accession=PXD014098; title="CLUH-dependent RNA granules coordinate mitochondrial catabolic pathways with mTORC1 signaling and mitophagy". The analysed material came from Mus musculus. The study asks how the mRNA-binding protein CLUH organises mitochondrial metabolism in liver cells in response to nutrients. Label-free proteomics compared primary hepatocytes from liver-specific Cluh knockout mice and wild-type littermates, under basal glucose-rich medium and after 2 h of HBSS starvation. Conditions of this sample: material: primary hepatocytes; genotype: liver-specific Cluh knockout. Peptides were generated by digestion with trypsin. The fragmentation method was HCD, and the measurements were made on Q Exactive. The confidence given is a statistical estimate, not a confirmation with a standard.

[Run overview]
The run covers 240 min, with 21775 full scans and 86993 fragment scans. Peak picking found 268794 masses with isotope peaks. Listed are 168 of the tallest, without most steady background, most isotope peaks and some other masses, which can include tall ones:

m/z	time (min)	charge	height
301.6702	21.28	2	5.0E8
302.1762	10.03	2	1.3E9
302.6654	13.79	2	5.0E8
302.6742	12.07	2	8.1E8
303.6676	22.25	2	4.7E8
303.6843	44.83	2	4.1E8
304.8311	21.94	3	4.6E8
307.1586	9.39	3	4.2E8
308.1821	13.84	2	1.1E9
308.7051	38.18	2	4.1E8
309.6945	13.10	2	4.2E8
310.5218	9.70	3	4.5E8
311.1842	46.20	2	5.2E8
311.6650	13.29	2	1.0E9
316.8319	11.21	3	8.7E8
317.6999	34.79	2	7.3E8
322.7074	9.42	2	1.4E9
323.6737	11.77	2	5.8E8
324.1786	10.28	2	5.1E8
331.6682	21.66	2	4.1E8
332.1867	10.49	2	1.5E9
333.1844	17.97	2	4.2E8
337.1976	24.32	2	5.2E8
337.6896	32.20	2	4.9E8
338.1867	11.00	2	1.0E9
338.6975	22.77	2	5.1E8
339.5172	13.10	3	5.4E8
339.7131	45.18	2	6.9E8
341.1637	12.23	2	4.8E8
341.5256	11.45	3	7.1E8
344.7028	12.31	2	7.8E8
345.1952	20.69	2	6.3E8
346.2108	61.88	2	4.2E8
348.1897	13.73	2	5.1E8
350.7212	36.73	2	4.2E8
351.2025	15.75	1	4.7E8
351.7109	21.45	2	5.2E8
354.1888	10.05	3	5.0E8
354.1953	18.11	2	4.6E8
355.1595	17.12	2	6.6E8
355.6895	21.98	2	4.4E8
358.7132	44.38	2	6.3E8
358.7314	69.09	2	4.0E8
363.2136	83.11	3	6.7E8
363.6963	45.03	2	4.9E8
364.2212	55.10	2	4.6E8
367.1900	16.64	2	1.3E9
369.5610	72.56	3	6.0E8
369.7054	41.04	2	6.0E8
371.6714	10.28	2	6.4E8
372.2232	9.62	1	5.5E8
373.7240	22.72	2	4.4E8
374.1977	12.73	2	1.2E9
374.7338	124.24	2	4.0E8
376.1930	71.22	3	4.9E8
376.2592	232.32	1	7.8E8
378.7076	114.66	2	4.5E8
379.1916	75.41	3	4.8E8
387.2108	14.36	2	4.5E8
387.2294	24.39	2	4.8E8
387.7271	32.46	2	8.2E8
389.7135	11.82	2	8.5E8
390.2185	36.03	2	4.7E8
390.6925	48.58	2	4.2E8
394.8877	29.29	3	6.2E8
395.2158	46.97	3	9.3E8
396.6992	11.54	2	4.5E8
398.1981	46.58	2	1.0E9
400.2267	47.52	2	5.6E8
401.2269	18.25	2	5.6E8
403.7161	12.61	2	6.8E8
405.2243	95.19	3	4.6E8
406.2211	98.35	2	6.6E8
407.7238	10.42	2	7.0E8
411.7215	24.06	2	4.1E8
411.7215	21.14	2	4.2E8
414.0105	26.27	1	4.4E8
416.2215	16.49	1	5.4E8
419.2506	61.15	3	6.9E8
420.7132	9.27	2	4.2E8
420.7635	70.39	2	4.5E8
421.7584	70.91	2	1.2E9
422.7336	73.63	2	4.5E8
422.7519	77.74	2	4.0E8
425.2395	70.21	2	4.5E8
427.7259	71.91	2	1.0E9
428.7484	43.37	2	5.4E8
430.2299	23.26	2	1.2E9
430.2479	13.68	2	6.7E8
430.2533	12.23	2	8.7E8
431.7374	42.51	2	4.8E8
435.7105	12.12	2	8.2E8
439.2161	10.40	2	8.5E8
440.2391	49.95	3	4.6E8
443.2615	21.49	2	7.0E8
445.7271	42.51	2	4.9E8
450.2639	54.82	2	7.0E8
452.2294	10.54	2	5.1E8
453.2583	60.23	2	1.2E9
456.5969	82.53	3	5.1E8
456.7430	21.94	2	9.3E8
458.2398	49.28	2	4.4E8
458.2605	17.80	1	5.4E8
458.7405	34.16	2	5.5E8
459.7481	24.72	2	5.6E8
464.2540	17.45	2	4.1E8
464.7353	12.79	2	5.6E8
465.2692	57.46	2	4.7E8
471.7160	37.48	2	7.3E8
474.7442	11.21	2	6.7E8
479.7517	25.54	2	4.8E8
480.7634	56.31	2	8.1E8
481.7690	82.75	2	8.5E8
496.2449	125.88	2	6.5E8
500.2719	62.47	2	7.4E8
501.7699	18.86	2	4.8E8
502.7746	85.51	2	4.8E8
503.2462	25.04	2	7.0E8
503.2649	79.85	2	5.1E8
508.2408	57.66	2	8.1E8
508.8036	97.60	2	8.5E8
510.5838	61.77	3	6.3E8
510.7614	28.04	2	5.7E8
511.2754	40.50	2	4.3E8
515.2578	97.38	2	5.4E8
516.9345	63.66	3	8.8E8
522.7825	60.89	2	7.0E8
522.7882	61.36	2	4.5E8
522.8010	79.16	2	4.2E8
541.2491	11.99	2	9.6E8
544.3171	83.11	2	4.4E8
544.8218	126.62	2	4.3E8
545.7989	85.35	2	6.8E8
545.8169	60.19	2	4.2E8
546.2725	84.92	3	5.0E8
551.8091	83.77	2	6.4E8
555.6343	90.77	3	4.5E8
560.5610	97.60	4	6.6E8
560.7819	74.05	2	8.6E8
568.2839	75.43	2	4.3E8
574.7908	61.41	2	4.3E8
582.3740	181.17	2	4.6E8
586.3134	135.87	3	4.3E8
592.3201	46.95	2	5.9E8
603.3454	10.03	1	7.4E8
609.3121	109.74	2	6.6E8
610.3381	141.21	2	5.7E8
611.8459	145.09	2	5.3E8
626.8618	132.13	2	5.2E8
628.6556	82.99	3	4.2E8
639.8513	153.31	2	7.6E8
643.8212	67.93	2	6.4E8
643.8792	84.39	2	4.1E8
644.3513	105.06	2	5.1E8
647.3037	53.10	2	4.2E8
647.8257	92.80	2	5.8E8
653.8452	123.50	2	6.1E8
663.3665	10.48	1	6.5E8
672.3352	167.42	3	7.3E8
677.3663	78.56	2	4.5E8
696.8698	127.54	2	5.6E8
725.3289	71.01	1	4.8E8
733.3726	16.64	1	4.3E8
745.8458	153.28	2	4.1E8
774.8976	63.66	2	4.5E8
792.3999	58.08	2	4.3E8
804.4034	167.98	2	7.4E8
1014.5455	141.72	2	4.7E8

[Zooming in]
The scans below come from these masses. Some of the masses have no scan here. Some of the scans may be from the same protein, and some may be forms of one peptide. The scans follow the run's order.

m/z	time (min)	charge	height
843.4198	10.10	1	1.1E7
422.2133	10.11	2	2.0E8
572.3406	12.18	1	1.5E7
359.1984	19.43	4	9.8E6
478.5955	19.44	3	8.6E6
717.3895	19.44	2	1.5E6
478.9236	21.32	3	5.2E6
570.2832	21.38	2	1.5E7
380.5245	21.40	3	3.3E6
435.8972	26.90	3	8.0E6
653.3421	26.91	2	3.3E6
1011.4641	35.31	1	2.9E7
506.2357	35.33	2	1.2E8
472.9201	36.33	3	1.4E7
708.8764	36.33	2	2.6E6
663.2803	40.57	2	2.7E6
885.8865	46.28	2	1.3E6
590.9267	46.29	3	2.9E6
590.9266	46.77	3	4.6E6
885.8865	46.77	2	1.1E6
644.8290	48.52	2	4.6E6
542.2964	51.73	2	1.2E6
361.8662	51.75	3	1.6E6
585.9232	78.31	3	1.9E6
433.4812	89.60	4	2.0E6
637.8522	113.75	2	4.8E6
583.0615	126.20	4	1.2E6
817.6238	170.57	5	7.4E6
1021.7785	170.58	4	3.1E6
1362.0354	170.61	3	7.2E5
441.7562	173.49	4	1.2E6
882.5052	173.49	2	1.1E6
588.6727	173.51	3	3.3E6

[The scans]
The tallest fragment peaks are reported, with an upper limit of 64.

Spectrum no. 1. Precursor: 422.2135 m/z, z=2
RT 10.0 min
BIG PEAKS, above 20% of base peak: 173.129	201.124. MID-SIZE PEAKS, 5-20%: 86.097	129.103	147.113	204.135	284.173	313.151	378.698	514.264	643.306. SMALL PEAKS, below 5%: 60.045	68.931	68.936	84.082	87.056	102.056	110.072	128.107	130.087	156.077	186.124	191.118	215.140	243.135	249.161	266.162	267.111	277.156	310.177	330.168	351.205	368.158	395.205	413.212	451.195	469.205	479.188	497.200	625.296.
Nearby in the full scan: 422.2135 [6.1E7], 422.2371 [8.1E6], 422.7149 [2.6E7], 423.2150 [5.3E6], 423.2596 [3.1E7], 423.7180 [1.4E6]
Candidate peptides:
1) SLETEHK (confident)
Explained peaks: a2 = 173.129, b2 = 201.124, y1 = 147.113, immonium L/I = 86.097, y5 = 643.306, y2 = 284.173, y4 = 514.264, y5-H2O++ = 313.151, y1-H2O = 129.103, y6++ = 378.698, y2-H2O = 266.162, immonium H = 110.072, immonium K-NH3 = 84.082, y5-H2O = 625.296, a1 = 60.045, y3 = 413.212, y1-NH3 = 130.087, int(ETEH) = 497.200, immonium E = 102.056, int(EH) = 267.111, int(LE-CO) = 215.140, int(LE) = 243.135, b3 = 330.168, int(TEH) = 368.158, y3-H2O = 395.205

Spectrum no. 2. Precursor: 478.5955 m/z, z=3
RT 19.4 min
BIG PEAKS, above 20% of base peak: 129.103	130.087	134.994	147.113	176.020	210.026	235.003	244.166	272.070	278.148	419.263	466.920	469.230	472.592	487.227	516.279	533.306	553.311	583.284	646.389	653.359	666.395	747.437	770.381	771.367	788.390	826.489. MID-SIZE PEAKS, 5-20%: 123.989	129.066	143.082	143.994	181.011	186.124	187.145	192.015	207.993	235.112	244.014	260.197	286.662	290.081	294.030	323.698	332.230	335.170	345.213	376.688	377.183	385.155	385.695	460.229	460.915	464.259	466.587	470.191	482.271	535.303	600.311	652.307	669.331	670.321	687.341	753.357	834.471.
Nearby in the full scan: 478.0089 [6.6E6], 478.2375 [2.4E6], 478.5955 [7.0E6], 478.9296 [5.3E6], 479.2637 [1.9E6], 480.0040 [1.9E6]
Candidate peptides:
1) QSRDISTLNSGKK (confident)
Explained peaks: y5 = 533.306, y1-H2O = 129.103, y1 = 147.113, y6 = 646.389, precursor-H2O+++ = 472.592, b7 = 788.390, y4 = 419.263, y7 = 747.437, b7-NH3 = 771.367, b5-NH3 = 583.284, b4 = 487.227, y1-NH3 = 130.087, y5-NH3 = 516.279, b7-H2O = 770.381, y12++ = 653.359, b5 = 600.311, int(GK) = 186.124, b6 = 687.341, b6-H2O++ = 335.170, y8 = 834.471, b4-H2O++ = 235.112, b7-H2O++ = 385.695, y3 = 332.230, b6-H2O = 669.331, b6-NH3 = 670.321, y6++ = 323.698

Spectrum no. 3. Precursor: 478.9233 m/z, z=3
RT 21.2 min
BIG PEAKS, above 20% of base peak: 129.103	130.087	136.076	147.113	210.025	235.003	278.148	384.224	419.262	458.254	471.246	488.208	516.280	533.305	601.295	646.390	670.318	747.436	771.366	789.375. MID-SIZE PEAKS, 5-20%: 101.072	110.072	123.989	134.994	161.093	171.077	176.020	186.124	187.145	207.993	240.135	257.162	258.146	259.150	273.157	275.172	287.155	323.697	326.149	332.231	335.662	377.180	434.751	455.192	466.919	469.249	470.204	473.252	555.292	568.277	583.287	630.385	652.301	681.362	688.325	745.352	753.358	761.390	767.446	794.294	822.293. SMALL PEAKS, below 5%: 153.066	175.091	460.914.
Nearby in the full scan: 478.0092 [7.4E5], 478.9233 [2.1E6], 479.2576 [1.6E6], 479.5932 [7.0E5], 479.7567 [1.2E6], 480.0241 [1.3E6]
Against scan 2, the neutral mass is about 0.98 Da heavier. Shared peaks include scan 2's y1, y3, y4, y5, y6, y6++ and y7. Moved by the same mass: scan 2's b4 to 488.208, b5 to 601.295, b6 to 688.325, b7 to 789.375.
Candidate peptides:
1) Q[Deamidated]SRDISTLNSGKK (probable)
Explained peaks: y5 = 533.305, y1-H2O = 129.103, b7 = 789.375, y1 = 147.113, b7-H2O = 771.366, y4 = 419.262, y1-NH3 = 130.087, y7 = 747.436, y6 = 646.390, b6-H2O = 670.318, b5 = 601.295, y5-NH3 = 516.280, b4 = 488.208, b5-H2O = 583.287, int(GK) = 186.124, b6 = 688.325, b4-H2O = 470.204, y3 = 332.231, y6++ = 323.697, b6-H2O++ = 335.662, int(SGK) = 273.157, precursor-NH3+++ = 473.252

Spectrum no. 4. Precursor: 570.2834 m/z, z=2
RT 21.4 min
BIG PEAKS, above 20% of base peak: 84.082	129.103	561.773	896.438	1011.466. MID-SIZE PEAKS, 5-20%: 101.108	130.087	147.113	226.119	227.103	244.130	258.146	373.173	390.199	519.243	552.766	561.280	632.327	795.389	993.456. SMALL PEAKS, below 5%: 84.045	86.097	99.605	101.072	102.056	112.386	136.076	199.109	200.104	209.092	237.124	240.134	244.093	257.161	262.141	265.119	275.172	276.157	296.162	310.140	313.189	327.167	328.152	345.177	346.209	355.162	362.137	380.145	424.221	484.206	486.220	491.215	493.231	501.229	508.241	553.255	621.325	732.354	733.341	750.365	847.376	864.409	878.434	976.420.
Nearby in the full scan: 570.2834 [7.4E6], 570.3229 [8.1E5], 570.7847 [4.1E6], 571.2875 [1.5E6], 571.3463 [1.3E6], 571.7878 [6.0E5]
Candidate peptides:
1) KDTYLENEK (confident)
Explained peaks: immonium K-NH3 = 84.082, y1-H2O = 129.103, precursor-NH3++ = 561.773, y8 = 1011.466, y7 = 896.438, y1 = 147.113, precursor-H2O++ = 561.280, b2 = 244.130, y3 = 390.199, y5 = 632.327, b2-H2O = 226.119, y4 = 519.243, y6 = 795.389, y1-NH3 = 130.087, b2-NH3 = 227.103, y2-H2O = 258.146, a1 = 101.108, b8 = 993.456, y3-NH3 = 373.173, b6 = 750.365, immonium E = 102.056, y2 = 276.157, b3 = 345.177, int(DTY-H2O) = 362.137, y4-H2O = 501.229, b5 = 621.325, y7-H2O = 878.434, int(DTY) = 380.145, int(EN) = 244.093, immonium Y = 136.076, immonium E-H2O = 84.045, immonium L/I = 86.097, b7 = 864.409, int(TY-CO) = 237.124, b3-NH3 = 328.152, b3-H2O = 327.167, b4 = 508.241, int(TY) = 265.119, b6-NH3 = 733.341, int(DTYL) = 493.231, b4-NH3 = 491.215, b8-NH3 = 976.420, int(LENE) = 486.220, b6-H2O = 732.354

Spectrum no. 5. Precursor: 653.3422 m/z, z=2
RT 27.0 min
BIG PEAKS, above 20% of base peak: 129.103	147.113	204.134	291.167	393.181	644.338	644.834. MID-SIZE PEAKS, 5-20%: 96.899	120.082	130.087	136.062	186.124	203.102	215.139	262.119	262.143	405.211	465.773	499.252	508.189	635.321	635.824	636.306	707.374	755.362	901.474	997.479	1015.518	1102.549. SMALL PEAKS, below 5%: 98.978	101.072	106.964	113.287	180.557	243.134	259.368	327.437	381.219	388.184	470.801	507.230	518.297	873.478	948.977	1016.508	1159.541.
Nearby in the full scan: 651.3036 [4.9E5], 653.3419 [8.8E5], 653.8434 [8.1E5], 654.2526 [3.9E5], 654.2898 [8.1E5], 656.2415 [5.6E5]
Compared with scan 2, this peptide measures about 128.09 Da lighter. Shared peaks include that scan's y1. Shifted by that mass: scan 2's y3 to 204.134 (y2 here), y4 to 291.167 (y3 here), y5 to 405.211 (y4 here), y6 to 518.297 (y5 here).
Candidate peptides:
1) QSRDISTLNSGK (probable)
Explained peaks: precursor-NH3++ = 644.834, precursor-H2O++ = 644.338, y1-H2O = 129.103, y3 = 291.167, y1 = 147.113, y2 = 204.134, b8 = 901.474, b9 = 1015.518, y4 = 405.211, y1-NH3 = 130.087, b10 = 1102.549, y2-H2O = 186.124, b9-H2O++ = 499.252, int(TL) = 215.139, a8 = 873.478, y4-NH3 = 388.184, y5 = 518.297, a1 = 101.072

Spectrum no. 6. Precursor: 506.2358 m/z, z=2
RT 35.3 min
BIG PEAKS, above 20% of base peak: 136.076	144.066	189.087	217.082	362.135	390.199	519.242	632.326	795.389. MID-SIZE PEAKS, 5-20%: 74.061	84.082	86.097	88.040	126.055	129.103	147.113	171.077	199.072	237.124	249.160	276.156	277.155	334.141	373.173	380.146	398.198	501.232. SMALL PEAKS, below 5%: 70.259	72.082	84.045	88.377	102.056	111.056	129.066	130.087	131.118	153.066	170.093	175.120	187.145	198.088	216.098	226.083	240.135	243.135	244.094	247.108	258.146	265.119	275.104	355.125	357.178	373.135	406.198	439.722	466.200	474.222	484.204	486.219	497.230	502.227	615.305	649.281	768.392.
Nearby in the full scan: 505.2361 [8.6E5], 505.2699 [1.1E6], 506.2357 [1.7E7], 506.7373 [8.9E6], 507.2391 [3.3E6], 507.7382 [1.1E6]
Against scan 4, the neutral mass is about 128.10 Da lighter. Recurring here: scan 4's y1, y2, y3, y4, y5 and y6. Moved by the same mass: scan 4's b3 to 217.082 (b2 here), b4 to 380.146 (b3 here).
Candidate peptides:
1) DTYLENEK (confident)
Explained peaks: immonium Y = 136.076, a2 = 189.087, y5 = 632.326, y4 = 519.242, y6 = 795.389, b2 = 217.082, y3 = 390.199, b3-H2O = 362.135, int(YL-CO) = 249.160, immonium L/I = 86.097, y4-H2O = 501.232, y1 = 147.113, y1-H2O = 129.103, int(TY-CO) = 237.124, b2-H2O = 199.072, y6++ = 398.198, a1 = 88.040, int(YL) = 277.155, y2 = 276.156, immonium K-NH3 = 84.082, y3-NH3 = 373.173, b3 = 380.146, immonium T = 74.061, int(EN) = 244.094, y2-H2O = 258.146, y1-NH3 = 130.087, precursor-H2O++ = 497.230, int(LENE) = 486.219, int(LEN) = 357.178, int(TY-H2O) = 247.108, y7-H2O++ = 439.722, immonium E = 102.056, int(TY) = 265.119, immonium E-H2O = 84.045, int(LE) = 243.135, y5-NH3 = 615.305, int(ENE-H2O) = 355.125, int(ENE) = 373.135, int(EN-H2O) = 226.083, int(YLE) = 406.198, int(EN-CO) = 216.098

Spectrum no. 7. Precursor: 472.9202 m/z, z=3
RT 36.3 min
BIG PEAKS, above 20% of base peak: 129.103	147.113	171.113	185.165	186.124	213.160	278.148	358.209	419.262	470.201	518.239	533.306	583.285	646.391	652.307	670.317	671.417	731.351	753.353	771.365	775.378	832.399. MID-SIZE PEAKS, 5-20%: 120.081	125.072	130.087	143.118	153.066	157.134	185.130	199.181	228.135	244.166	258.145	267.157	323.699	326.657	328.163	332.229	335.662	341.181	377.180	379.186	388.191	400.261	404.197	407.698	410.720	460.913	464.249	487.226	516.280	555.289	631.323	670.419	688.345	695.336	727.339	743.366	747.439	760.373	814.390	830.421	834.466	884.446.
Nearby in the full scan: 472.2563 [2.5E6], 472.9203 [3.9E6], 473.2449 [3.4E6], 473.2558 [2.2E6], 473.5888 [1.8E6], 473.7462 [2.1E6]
Relative to scan 2, this peptide measures about 17.03 Da lighter. Recurring here: scan 2's y1, y3, y4, y5, y6, y6++, y7 and y8. Moved by the same mass: scan 2's b4 to 470.201, b5 to 583.285, b6 to 670.317, b7 to 771.365.
Candidate peptides:
1) [Gln->pyro-Glu]-QSRDISTLNSGKK (confident)
Explained peaks: y1-H2O = 129.103, y5 = 533.306, b5 = 583.285, b7 = 771.365, b4 = 470.201, b7-H2O = 753.353, y4 = 419.262, y6 = 646.391, b6-H2O = 652.307, y1 = 147.113, b6 = 670.317, y7 = 747.439, y5-NH3 = 516.280, y1-NH3 = 130.087, b6-H2O++ = 326.657, b7-H2O++ = 377.180, b6++ = 335.662, a7 = 743.366, b8 = 884.446, y3 = 332.229, y8 = 834.466, a5 = 555.289, y6++ = 323.699, y5++ = 267.157

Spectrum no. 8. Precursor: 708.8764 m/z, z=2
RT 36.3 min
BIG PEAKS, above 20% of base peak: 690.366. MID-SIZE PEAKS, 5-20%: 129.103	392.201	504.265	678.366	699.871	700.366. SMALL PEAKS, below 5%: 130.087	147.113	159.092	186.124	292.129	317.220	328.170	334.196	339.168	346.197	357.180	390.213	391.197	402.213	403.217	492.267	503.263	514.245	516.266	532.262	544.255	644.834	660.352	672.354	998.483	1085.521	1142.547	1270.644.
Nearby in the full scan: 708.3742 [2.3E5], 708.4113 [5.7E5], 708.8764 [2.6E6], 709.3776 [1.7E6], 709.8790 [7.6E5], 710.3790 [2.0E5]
Candidate peptides:
1) [Gln->pyro-Glu]-QSRDISTLNSGKK (probable)
Explained peaks: y1-H2O = 129.103, precursor-NH3++ = 700.366, precursor-H2O++ = 699.871, b11 = 1142.547, y1 = 147.113, b12 = 1270.644, y1-NH3 = 130.087, b10 = 1085.521, b9 = 998.483

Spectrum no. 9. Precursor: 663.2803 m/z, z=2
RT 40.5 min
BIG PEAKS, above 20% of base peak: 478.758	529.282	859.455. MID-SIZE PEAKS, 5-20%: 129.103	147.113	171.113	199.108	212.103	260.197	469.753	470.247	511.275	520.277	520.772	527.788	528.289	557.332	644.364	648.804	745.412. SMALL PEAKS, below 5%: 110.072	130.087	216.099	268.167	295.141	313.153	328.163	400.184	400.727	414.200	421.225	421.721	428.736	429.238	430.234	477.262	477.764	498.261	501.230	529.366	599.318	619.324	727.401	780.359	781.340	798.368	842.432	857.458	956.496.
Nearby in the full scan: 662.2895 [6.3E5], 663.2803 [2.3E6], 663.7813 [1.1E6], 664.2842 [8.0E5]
Candidate peptides: none found

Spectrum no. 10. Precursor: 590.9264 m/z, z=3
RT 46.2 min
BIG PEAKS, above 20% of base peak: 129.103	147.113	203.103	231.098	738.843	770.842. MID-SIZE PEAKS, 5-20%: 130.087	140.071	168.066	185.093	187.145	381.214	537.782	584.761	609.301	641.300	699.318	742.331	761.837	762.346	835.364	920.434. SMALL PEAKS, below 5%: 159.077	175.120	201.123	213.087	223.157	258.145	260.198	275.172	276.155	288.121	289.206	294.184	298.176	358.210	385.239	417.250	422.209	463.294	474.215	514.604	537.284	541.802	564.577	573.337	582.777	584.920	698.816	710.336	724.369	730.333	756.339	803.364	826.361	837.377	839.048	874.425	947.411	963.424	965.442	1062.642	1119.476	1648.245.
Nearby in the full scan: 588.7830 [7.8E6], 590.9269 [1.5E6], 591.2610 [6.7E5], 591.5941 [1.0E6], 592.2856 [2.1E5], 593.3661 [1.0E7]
Candidate peptides:
1) TEGSDLC[Carbamidomethyl]DRVSEM[Oxidation]QK (confident)
Explained peaks: y13++ = 770.842, a2 = 203.103, y13-CH4SO++ = 738.843, b2 = 231.098, y1-H2O = 129.103, y1 = 147.113, y14++ = 835.364, y10++ = 641.300, y9++ = 584.761, y12++ = 742.331, y13-H2O++ = 761.837, y10-CH4SO++ = 609.301, y1-NH3 = 130.087, y14-H2O++ = 826.361, y14-CH4SO++ = 803.364, y2-NH3 = 258.145, y2 = 275.172, y3 = 422.209, y11++ = 698.816, b2-H2O = 213.087, y3-CH4SO = 358.210, precursor-H2O+++ = 584.920, b3 = 288.121, y12-CH4SO++ = 710.336

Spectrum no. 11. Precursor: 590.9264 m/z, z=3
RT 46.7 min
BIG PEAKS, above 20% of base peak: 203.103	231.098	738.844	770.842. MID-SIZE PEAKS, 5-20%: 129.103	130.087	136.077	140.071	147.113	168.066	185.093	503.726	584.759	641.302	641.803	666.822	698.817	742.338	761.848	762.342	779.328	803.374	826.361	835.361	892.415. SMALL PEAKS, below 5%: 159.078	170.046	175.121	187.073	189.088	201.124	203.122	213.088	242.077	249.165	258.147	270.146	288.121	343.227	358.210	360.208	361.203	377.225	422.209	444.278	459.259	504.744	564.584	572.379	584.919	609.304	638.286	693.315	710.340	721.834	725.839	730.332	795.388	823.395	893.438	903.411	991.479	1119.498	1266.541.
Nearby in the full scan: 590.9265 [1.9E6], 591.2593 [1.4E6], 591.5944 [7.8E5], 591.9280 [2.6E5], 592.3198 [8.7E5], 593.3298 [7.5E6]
Same precursor as scan 10. Recurring here: scan 10's y1, y3, y9++, y10++, y11++, y12++, y13++ and y14++.
Candidate peptides:
1) TEGSDLC[Carbamidomethyl]DRVSEM[Oxidation]QK (confident)
Explained peaks: y13++ = 770.842, a2 = 203.103, y13-CH4SO++ = 738.844, b2 = 231.098, y1-H2O = 129.103, y9++ = 584.759, y10++ 13C = 641.803, y14++ = 835.361, y11++ = 698.817, y1 = 147.113, y10++ = 641.302, y14-H2O++ = 826.361, y12++ = 742.338, y13-NH3++ = 762.342, y1-NH3 = 130.087, y13-H2O++ = 761.848, y2-NH3 = 258.147, b2-H2O = 213.088, y10-CH4SO++ = 609.304, int(EG-CO) = 159.078, int(EG) = 187.073, y3 = 422.209, y8++ = 504.744, y3-CH4SO = 358.210, y5 = 638.286, b3 = 288.121, precursor-H2O+++ = 584.919

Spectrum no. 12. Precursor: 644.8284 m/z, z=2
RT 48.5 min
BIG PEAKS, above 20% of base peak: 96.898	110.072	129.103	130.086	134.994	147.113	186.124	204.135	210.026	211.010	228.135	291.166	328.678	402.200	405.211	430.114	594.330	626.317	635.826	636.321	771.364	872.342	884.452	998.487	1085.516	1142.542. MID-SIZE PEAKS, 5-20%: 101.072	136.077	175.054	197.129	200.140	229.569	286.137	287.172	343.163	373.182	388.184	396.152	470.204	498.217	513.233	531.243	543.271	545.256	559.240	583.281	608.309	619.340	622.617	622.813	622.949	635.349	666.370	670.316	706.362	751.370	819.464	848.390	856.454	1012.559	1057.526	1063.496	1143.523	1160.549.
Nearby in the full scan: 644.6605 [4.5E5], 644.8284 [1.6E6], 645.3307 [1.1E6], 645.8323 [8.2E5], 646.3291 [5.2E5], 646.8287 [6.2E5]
Compared with scan 5, the neutral mass is about 17.03 Da lighter. The peaks in common include scan 5's y1, y2, y3 and y4. Moved by the same mass: scan 5's b8 to 884.452, b9 to 998.487, b10 to 1085.516.
Candidate peptides:
1) [Gln->pyro-Glu]-QSRDISTLNSGK (confident)
Explained peaks: y1-H2O = 129.103, y3 = 291.166, precursor-NH3++ = 636.321, precursor-H2O++ = 635.826, y1 = 147.113, b9 = 998.487, y2 = 204.135, b8 = 884.452, y1-NH3 = 130.086, y4 = 405.211, b7 = 771.364, b10 = 1085.516, y2-H2O = 186.124, b11 = 1142.542, int(LN) = 228.135, b6 = 670.316, y7 = 706.362, b4 = 470.204, y4-NH3 = 388.184, b5 = 583.281, y8 = 819.464, a8 = 856.454, immonium Q = 101.072, a10 = 1057.526, int(LN-CO) = 200.140, y6 = 619.340, b10++ = 543.271

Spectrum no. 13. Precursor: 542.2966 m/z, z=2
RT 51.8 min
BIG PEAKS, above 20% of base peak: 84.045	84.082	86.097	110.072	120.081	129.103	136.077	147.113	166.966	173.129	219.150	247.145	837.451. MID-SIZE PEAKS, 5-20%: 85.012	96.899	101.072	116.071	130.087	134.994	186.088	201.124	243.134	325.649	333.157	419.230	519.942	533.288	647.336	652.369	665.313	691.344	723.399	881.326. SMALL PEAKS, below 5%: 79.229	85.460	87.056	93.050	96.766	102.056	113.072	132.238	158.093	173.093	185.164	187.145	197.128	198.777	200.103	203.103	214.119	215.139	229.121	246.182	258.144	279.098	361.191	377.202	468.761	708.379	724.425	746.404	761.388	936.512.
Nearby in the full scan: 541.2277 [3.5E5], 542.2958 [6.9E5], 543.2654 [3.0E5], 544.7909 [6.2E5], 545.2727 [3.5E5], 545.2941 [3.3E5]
Candidate peptides:
1) FVNAFKTEK (confident)
Explained peaks: a2 = 219.150, immonium F = 120.081, y1-H2O = 129.103, y7 = 837.451, immonium K-NH3 = 84.082, y1 = 147.113, immonium E-H2O = 84.045, b2 = 247.145, y1-NH3 = 130.087, y6 = 723.399, y5 = 652.369, y7++ = 419.230, int(NA) = 186.088, int(NAF) = 333.157, precursor-H2O++ = 533.288, immonium E = 102.056, immonium N = 87.056, y3 = 377.202, y2-H2O = 258.144, y8++ = 468.761, y8 = 936.512, b3 = 361.191, int(VN) = 214.119, int(NA-CO) = 158.093

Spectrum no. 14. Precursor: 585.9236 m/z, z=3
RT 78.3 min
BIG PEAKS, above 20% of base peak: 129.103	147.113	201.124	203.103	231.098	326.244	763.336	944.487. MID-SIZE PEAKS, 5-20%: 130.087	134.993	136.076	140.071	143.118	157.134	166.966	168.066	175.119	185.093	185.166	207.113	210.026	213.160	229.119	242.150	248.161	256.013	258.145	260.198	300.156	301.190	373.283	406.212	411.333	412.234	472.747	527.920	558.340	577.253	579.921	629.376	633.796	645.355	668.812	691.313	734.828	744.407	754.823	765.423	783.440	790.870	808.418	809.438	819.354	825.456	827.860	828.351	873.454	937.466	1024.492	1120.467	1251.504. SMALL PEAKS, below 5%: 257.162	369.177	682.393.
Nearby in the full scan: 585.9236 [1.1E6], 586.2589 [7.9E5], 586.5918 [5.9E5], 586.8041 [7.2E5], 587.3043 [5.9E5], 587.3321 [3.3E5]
Compared with scan 10, the neutral mass is about 15.01 Da lighter. Shared peaks include scan 10's b2 and y1. Shifted by that mass, divided by the ion's charge: scan 10's y9++ to 577.253, y10++ to 633.796, y11++ to 691.313, y12++ to 734.828, y13++ to 763.336.
Candidate peptides:
1) TEGSDLC[Carbamidomethyl]DRVSEMQ[Deamidated]K (likely)
Explained peaks: y13++ = 763.336, a2 = 203.103, y1-H2O = 129.103, y1 = 147.113, b2 = 231.098, y1-NH3 = 130.087, y10++ = 633.796, y12++ = 734.828, y14++ = 827.860, y9++ = 577.253, y13-NH3++ = 754.823, y2-H2O = 258.145, precursor-H2O+++ = 579.921, y11++ = 691.313

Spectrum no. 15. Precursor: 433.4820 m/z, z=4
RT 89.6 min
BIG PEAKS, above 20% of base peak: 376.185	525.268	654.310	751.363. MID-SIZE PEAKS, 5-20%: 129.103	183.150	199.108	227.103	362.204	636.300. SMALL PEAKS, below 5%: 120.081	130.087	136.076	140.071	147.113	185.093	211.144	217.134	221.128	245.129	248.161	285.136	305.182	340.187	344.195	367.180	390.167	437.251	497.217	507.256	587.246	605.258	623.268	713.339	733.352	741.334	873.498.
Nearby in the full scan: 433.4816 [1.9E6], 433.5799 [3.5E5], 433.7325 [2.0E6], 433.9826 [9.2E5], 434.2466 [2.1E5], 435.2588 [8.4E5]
Candidate peptides:
1) ETFHPFVPEHHLIK (possible)
Explained peaks: y1-H2O = 129.103, y1 = 147.113, y1-NH3 = 130.087, y7++ = 437.251, immonium F = 120.081, b6-H2O = 741.334, b4-H2O = 497.217, y7 = 873.498

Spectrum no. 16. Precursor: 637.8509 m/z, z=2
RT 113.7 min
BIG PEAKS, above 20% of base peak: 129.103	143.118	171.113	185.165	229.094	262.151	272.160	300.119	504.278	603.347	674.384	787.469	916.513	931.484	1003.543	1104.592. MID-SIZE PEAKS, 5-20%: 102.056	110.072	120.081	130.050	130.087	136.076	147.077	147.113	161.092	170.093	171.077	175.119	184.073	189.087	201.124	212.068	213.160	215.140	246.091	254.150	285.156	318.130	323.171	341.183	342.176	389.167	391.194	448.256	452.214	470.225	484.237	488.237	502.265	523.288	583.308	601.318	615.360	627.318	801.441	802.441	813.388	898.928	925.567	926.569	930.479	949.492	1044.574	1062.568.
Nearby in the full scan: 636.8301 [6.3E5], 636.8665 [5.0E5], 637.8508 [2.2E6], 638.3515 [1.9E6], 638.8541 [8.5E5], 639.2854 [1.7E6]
Candidate peptides:
1) AVTSEIAVLQ[Deamidated]SR (confident)
Explained peaks: y6 = 674.384, a2 = 143.118, y7 = 787.469, y10 = 1104.592, b2 = 171.113, y5 = 603.347, y9 = 1003.543, y4 = 504.278, y8 = 916.513, y2 = 262.151, b3 = 272.160, int(VL-CO) = 185.165, int(TSE-H2O) = 300.119, y3 = 391.194, y1 = 175.119, b5-H2O = 470.225, int(TSE) = 318.130, int(VL) = 213.160, b4-H2O = 341.183, int(TS-H2O) = 171.077, b5 = 488.237, int(TS) = 189.087, int(VT) = 201.124, immonium E = 102.056, b6 = 601.318, b6-H2O = 583.308, int(TS-CO) = 161.092, b3-H2O = 254.150

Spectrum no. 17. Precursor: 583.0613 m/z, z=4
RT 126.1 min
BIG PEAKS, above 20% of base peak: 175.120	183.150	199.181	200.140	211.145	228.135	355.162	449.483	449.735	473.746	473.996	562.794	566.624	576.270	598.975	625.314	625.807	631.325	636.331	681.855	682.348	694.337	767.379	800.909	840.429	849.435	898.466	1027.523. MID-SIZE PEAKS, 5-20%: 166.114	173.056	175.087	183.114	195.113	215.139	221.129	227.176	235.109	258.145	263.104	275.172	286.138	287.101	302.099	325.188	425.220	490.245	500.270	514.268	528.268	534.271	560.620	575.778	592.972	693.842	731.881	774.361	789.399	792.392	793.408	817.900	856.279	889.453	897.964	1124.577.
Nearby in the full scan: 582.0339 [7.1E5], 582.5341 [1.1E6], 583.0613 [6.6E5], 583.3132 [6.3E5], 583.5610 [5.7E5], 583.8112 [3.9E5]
Candidate peptides:
1) NLPLPPPPPPRGGDLMAYDRR (likely)
Explained peaks: y15+++ = 566.624, y16+++ = 598.975, y17+++ = 631.325, a2 = 200.140, y15++ = 849.435, y16++ 13C = 898.466, y1 = 175.120, b2 = 228.135, y14++ = 800.909, y15-H2O++ = 840.429, y2++ = 166.114, y14+++ = 534.271, y16++ = 897.964, y14-NH3++ = 792.392, b3 = 325.188, int(GDL) = 286.138, y16-NH3++ = 889.453

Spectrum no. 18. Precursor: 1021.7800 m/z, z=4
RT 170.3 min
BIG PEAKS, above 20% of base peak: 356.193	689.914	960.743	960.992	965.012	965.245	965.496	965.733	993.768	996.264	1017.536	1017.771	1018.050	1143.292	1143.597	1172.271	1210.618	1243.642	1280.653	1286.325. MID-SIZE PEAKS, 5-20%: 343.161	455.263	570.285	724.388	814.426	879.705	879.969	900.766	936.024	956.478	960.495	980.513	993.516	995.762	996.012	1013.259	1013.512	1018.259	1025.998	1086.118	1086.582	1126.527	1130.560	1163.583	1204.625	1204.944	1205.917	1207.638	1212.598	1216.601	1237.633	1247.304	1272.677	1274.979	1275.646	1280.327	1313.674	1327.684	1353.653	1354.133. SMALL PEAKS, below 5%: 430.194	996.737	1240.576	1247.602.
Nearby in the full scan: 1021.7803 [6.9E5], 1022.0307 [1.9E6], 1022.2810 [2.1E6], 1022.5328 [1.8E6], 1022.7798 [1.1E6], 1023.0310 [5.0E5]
Candidate peptides:
1) NIQVDSPYDISRAPDELHYTYLDTFGRPVIVAYKK (probable)
Explained peaks: y31+++ = 1210.618, y33+++ = 1286.325, y32+++ = 1243.642, b3 = 356.193, y30+++ = 1172.271, y12++ = 689.914, b4 = 455.263, y16++ = 936.024, y25+++ = 980.513, b18++ = 1025.998, int(QVD) = 343.161, b23++ = 1353.653, y18+++ = 724.388, b5 = 570.285, int(QVDS) = 430.194

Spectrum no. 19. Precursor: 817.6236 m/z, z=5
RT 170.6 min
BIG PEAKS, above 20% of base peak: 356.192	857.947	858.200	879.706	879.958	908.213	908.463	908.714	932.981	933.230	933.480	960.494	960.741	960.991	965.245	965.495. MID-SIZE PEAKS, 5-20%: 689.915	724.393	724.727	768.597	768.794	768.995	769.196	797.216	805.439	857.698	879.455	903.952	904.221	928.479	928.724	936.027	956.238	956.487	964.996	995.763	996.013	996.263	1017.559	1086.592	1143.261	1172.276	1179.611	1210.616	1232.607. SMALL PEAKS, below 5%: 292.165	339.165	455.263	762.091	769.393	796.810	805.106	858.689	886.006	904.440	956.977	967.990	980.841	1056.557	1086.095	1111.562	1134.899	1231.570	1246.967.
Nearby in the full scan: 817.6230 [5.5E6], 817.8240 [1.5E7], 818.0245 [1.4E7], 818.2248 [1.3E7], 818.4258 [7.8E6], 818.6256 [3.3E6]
The same neutral mass as scan 18, at another charge and at about the same time. Shared peaks include that scan's b3, b4, y12++, y16++, y18+++, y30+++ and y31+++.
Candidate peptides:
1) NIQVDSPYDISRAPDELHYTYLDTFGRPVIVAYKK (probable)
Explained peaks: b3 = 356.192, y17++ = 1017.559, y12++ = 689.915, y31+++ = 1210.616, y16++ = 936.027, y29+++ = 1143.261, y18+++ 13C = 724.727, y20+++ 13C = 805.439, y30+++ = 1172.276, y18++ 13C = 1086.592, y18+++ = 724.393, y19+++ = 762.091, y20+++ = 805.106, b4 = 455.263, b3-NH3 = 339.165, y18++ = 1086.095, y27+++ = 1056.557

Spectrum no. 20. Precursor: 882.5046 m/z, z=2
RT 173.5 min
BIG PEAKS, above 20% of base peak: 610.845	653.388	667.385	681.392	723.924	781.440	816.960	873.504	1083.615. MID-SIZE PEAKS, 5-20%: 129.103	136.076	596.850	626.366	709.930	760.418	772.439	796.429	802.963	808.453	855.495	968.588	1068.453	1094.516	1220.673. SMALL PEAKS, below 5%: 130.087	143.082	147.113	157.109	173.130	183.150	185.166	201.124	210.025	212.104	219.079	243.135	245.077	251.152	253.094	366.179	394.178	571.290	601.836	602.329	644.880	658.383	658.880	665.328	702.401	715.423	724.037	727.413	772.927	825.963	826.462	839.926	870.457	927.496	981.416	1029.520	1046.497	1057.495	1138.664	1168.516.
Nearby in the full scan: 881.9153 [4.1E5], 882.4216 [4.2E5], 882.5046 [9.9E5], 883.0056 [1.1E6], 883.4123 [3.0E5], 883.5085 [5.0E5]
Candidate peptides:
1) RQELVTKIDHILDAL (confident)
Explained peaks: b11++ = 667.385, b13++ = 781.440, b14++ = 816.960, b12++ = 723.924, precursor-H2O++ = 873.504, b9 = 1083.615, y6 = 681.392, b10++ = 610.845, b14-NH3++ = 808.453, b5 = 626.366, b8 = 968.588, y7 = 796.429, b10 = 1220.673, b7 = 855.495, b13-H2O++ = 772.439, int(VT) = 201.124, int(DH) = 253.094, y10 = 1138.664, b11-NH3++ = 658.880, b6 = 727.413, int(VT-CO) = 173.130, int(HI) = 251.152, b12-NH3++ = 715.423, b13-NH3++ = 772.927, int(IDH) = 366.179, int(EL) = 243.135, b11-H2O++ = 658.383, b10-NH3++ = 602.329, b10-H2O++ = 601.836

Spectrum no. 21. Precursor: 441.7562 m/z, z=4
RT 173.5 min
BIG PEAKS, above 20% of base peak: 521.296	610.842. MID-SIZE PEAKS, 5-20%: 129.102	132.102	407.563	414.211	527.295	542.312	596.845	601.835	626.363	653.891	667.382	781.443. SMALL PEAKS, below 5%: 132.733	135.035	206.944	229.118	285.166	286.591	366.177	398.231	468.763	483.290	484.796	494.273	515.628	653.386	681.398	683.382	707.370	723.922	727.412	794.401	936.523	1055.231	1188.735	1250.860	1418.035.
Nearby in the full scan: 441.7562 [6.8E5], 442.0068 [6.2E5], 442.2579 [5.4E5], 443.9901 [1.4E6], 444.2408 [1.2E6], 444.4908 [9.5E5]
Same neutral mass as scan 20, in a different charge state and at about the same time. Shared peaks include scan 20's b5, b6, b10++, b11++, b12++, b13++ and y6.
Candidate peptides:
1) RQELVTKIDHILDAL (confident)
Explained peaks: b10++ = 610.842, b13+++ = 521.296, b4 = 527.295, b11++ = 667.382, b3 = 414.211, y1 = 132.102, b5 = 626.363, b10-H2O++ = 601.835, b10+++ = 407.563, b13++ = 781.443, b9++ = 542.312, int(ID) = 229.118, b6 = 727.412, int(IDH) = 366.177, b2 = 285.166, b8++ = 484.796, int(KIDH) = 494.273, b12++ = 723.922, y6 = 681.398

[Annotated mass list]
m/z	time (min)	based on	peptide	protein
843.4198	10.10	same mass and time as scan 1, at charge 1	SLETEHK	Rpn1
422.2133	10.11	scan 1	SLETEHK	Rpn1
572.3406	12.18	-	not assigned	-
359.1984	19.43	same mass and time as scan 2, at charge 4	QSRDISTLNSGKK	Rpn1
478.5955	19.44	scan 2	QSRDISTLNSGKK	Rpn1
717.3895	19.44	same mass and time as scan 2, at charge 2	QSRDISTLNSGKK	Rpn1
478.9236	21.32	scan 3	Q[Deamidated]SRDISTLNSGKK	Rpn1
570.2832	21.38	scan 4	KDTYLENEK	Rpn1
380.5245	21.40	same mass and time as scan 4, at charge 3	KDTYLENEK	Rpn1
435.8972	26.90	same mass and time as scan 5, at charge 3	QSRDISTLNSGK	Rpn1
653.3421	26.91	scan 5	QSRDISTLNSGK	Rpn1
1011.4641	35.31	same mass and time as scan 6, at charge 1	DTYLENEK	Rpn1
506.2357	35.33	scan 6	DTYLENEK	Rpn1
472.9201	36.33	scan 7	[Gln->pyro-Glu]-QSRDISTLNSGKK	Rpn1
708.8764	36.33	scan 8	[Gln->pyro-Glu]-QSRDISTLNSGKK	Rpn1
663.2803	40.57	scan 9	not assigned	-
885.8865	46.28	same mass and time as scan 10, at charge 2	TEGSDLC[Carbamidomethyl]DRVSEM[Oxidation]QK	Rpn1
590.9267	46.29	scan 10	TEGSDLC[Carbamidomethyl]DRVSEM[Oxidation]QK	Rpn1
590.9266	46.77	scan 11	TEGSDLC[Carbamidomethyl]DRVSEM[Oxidation]QK	Rpn1
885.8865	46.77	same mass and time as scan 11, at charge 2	TEGSDLC[Carbamidomethyl]DRVSEM[Oxidation]QK	Rpn1
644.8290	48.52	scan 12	[Gln->pyro-Glu]-QSRDISTLNSGK	Rpn1
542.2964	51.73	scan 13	FVNAFKTEK	C1galt1
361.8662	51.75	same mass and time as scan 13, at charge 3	FVNAFKTEK	C1galt1
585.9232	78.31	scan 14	TEGSDLC[Carbamidomethyl]DRVSEMQ[Deamidated]K (uncertain)	Rpn1, if the peptide is right
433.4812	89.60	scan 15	ETFHPFVPEHHLIK (uncertain)	C1galt1, if the peptide is right
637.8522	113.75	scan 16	AVTSEIAVLQ[Deamidated]SR	Rpn1
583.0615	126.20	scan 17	NLPLPPPPPPRGGDLMAYDRR (uncertain)	Hnrnpk, if the peptide is right
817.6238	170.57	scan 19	NIQVDSPYDISRAPDELHYTYLDTFGRPVIVAYKK	Rpn1
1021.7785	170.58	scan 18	NIQVDSPYDISRAPDELHYTYLDTFGRPVIVAYKK	Rpn1
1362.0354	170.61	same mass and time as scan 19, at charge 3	NIQVDSPYDISRAPDELHYTYLDTFGRPVIVAYKK	Rpn1
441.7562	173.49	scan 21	RQELVTKIDHILDAL	Rpn1
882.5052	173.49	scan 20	RQELVTKIDHILDAL	Rpn1
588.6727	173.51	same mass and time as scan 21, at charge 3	RQELVTKIDHILDAL	Rpn1

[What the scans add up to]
- Scans 1, 2, 3, 4, 5, 6, 7, 8, 10, 11, 12, 16, 18, 19, 20 and 21: 9 peptides of Dolichyl-diphosphooligosaccharide--protein glycosyltransferase subunit 1 (Rpn1, Q91YQ5). These scans cover residues 381-415, 506-537, 540-554, 580-588 and 594-608 of its 608 residues. Scan 14 may belong here too.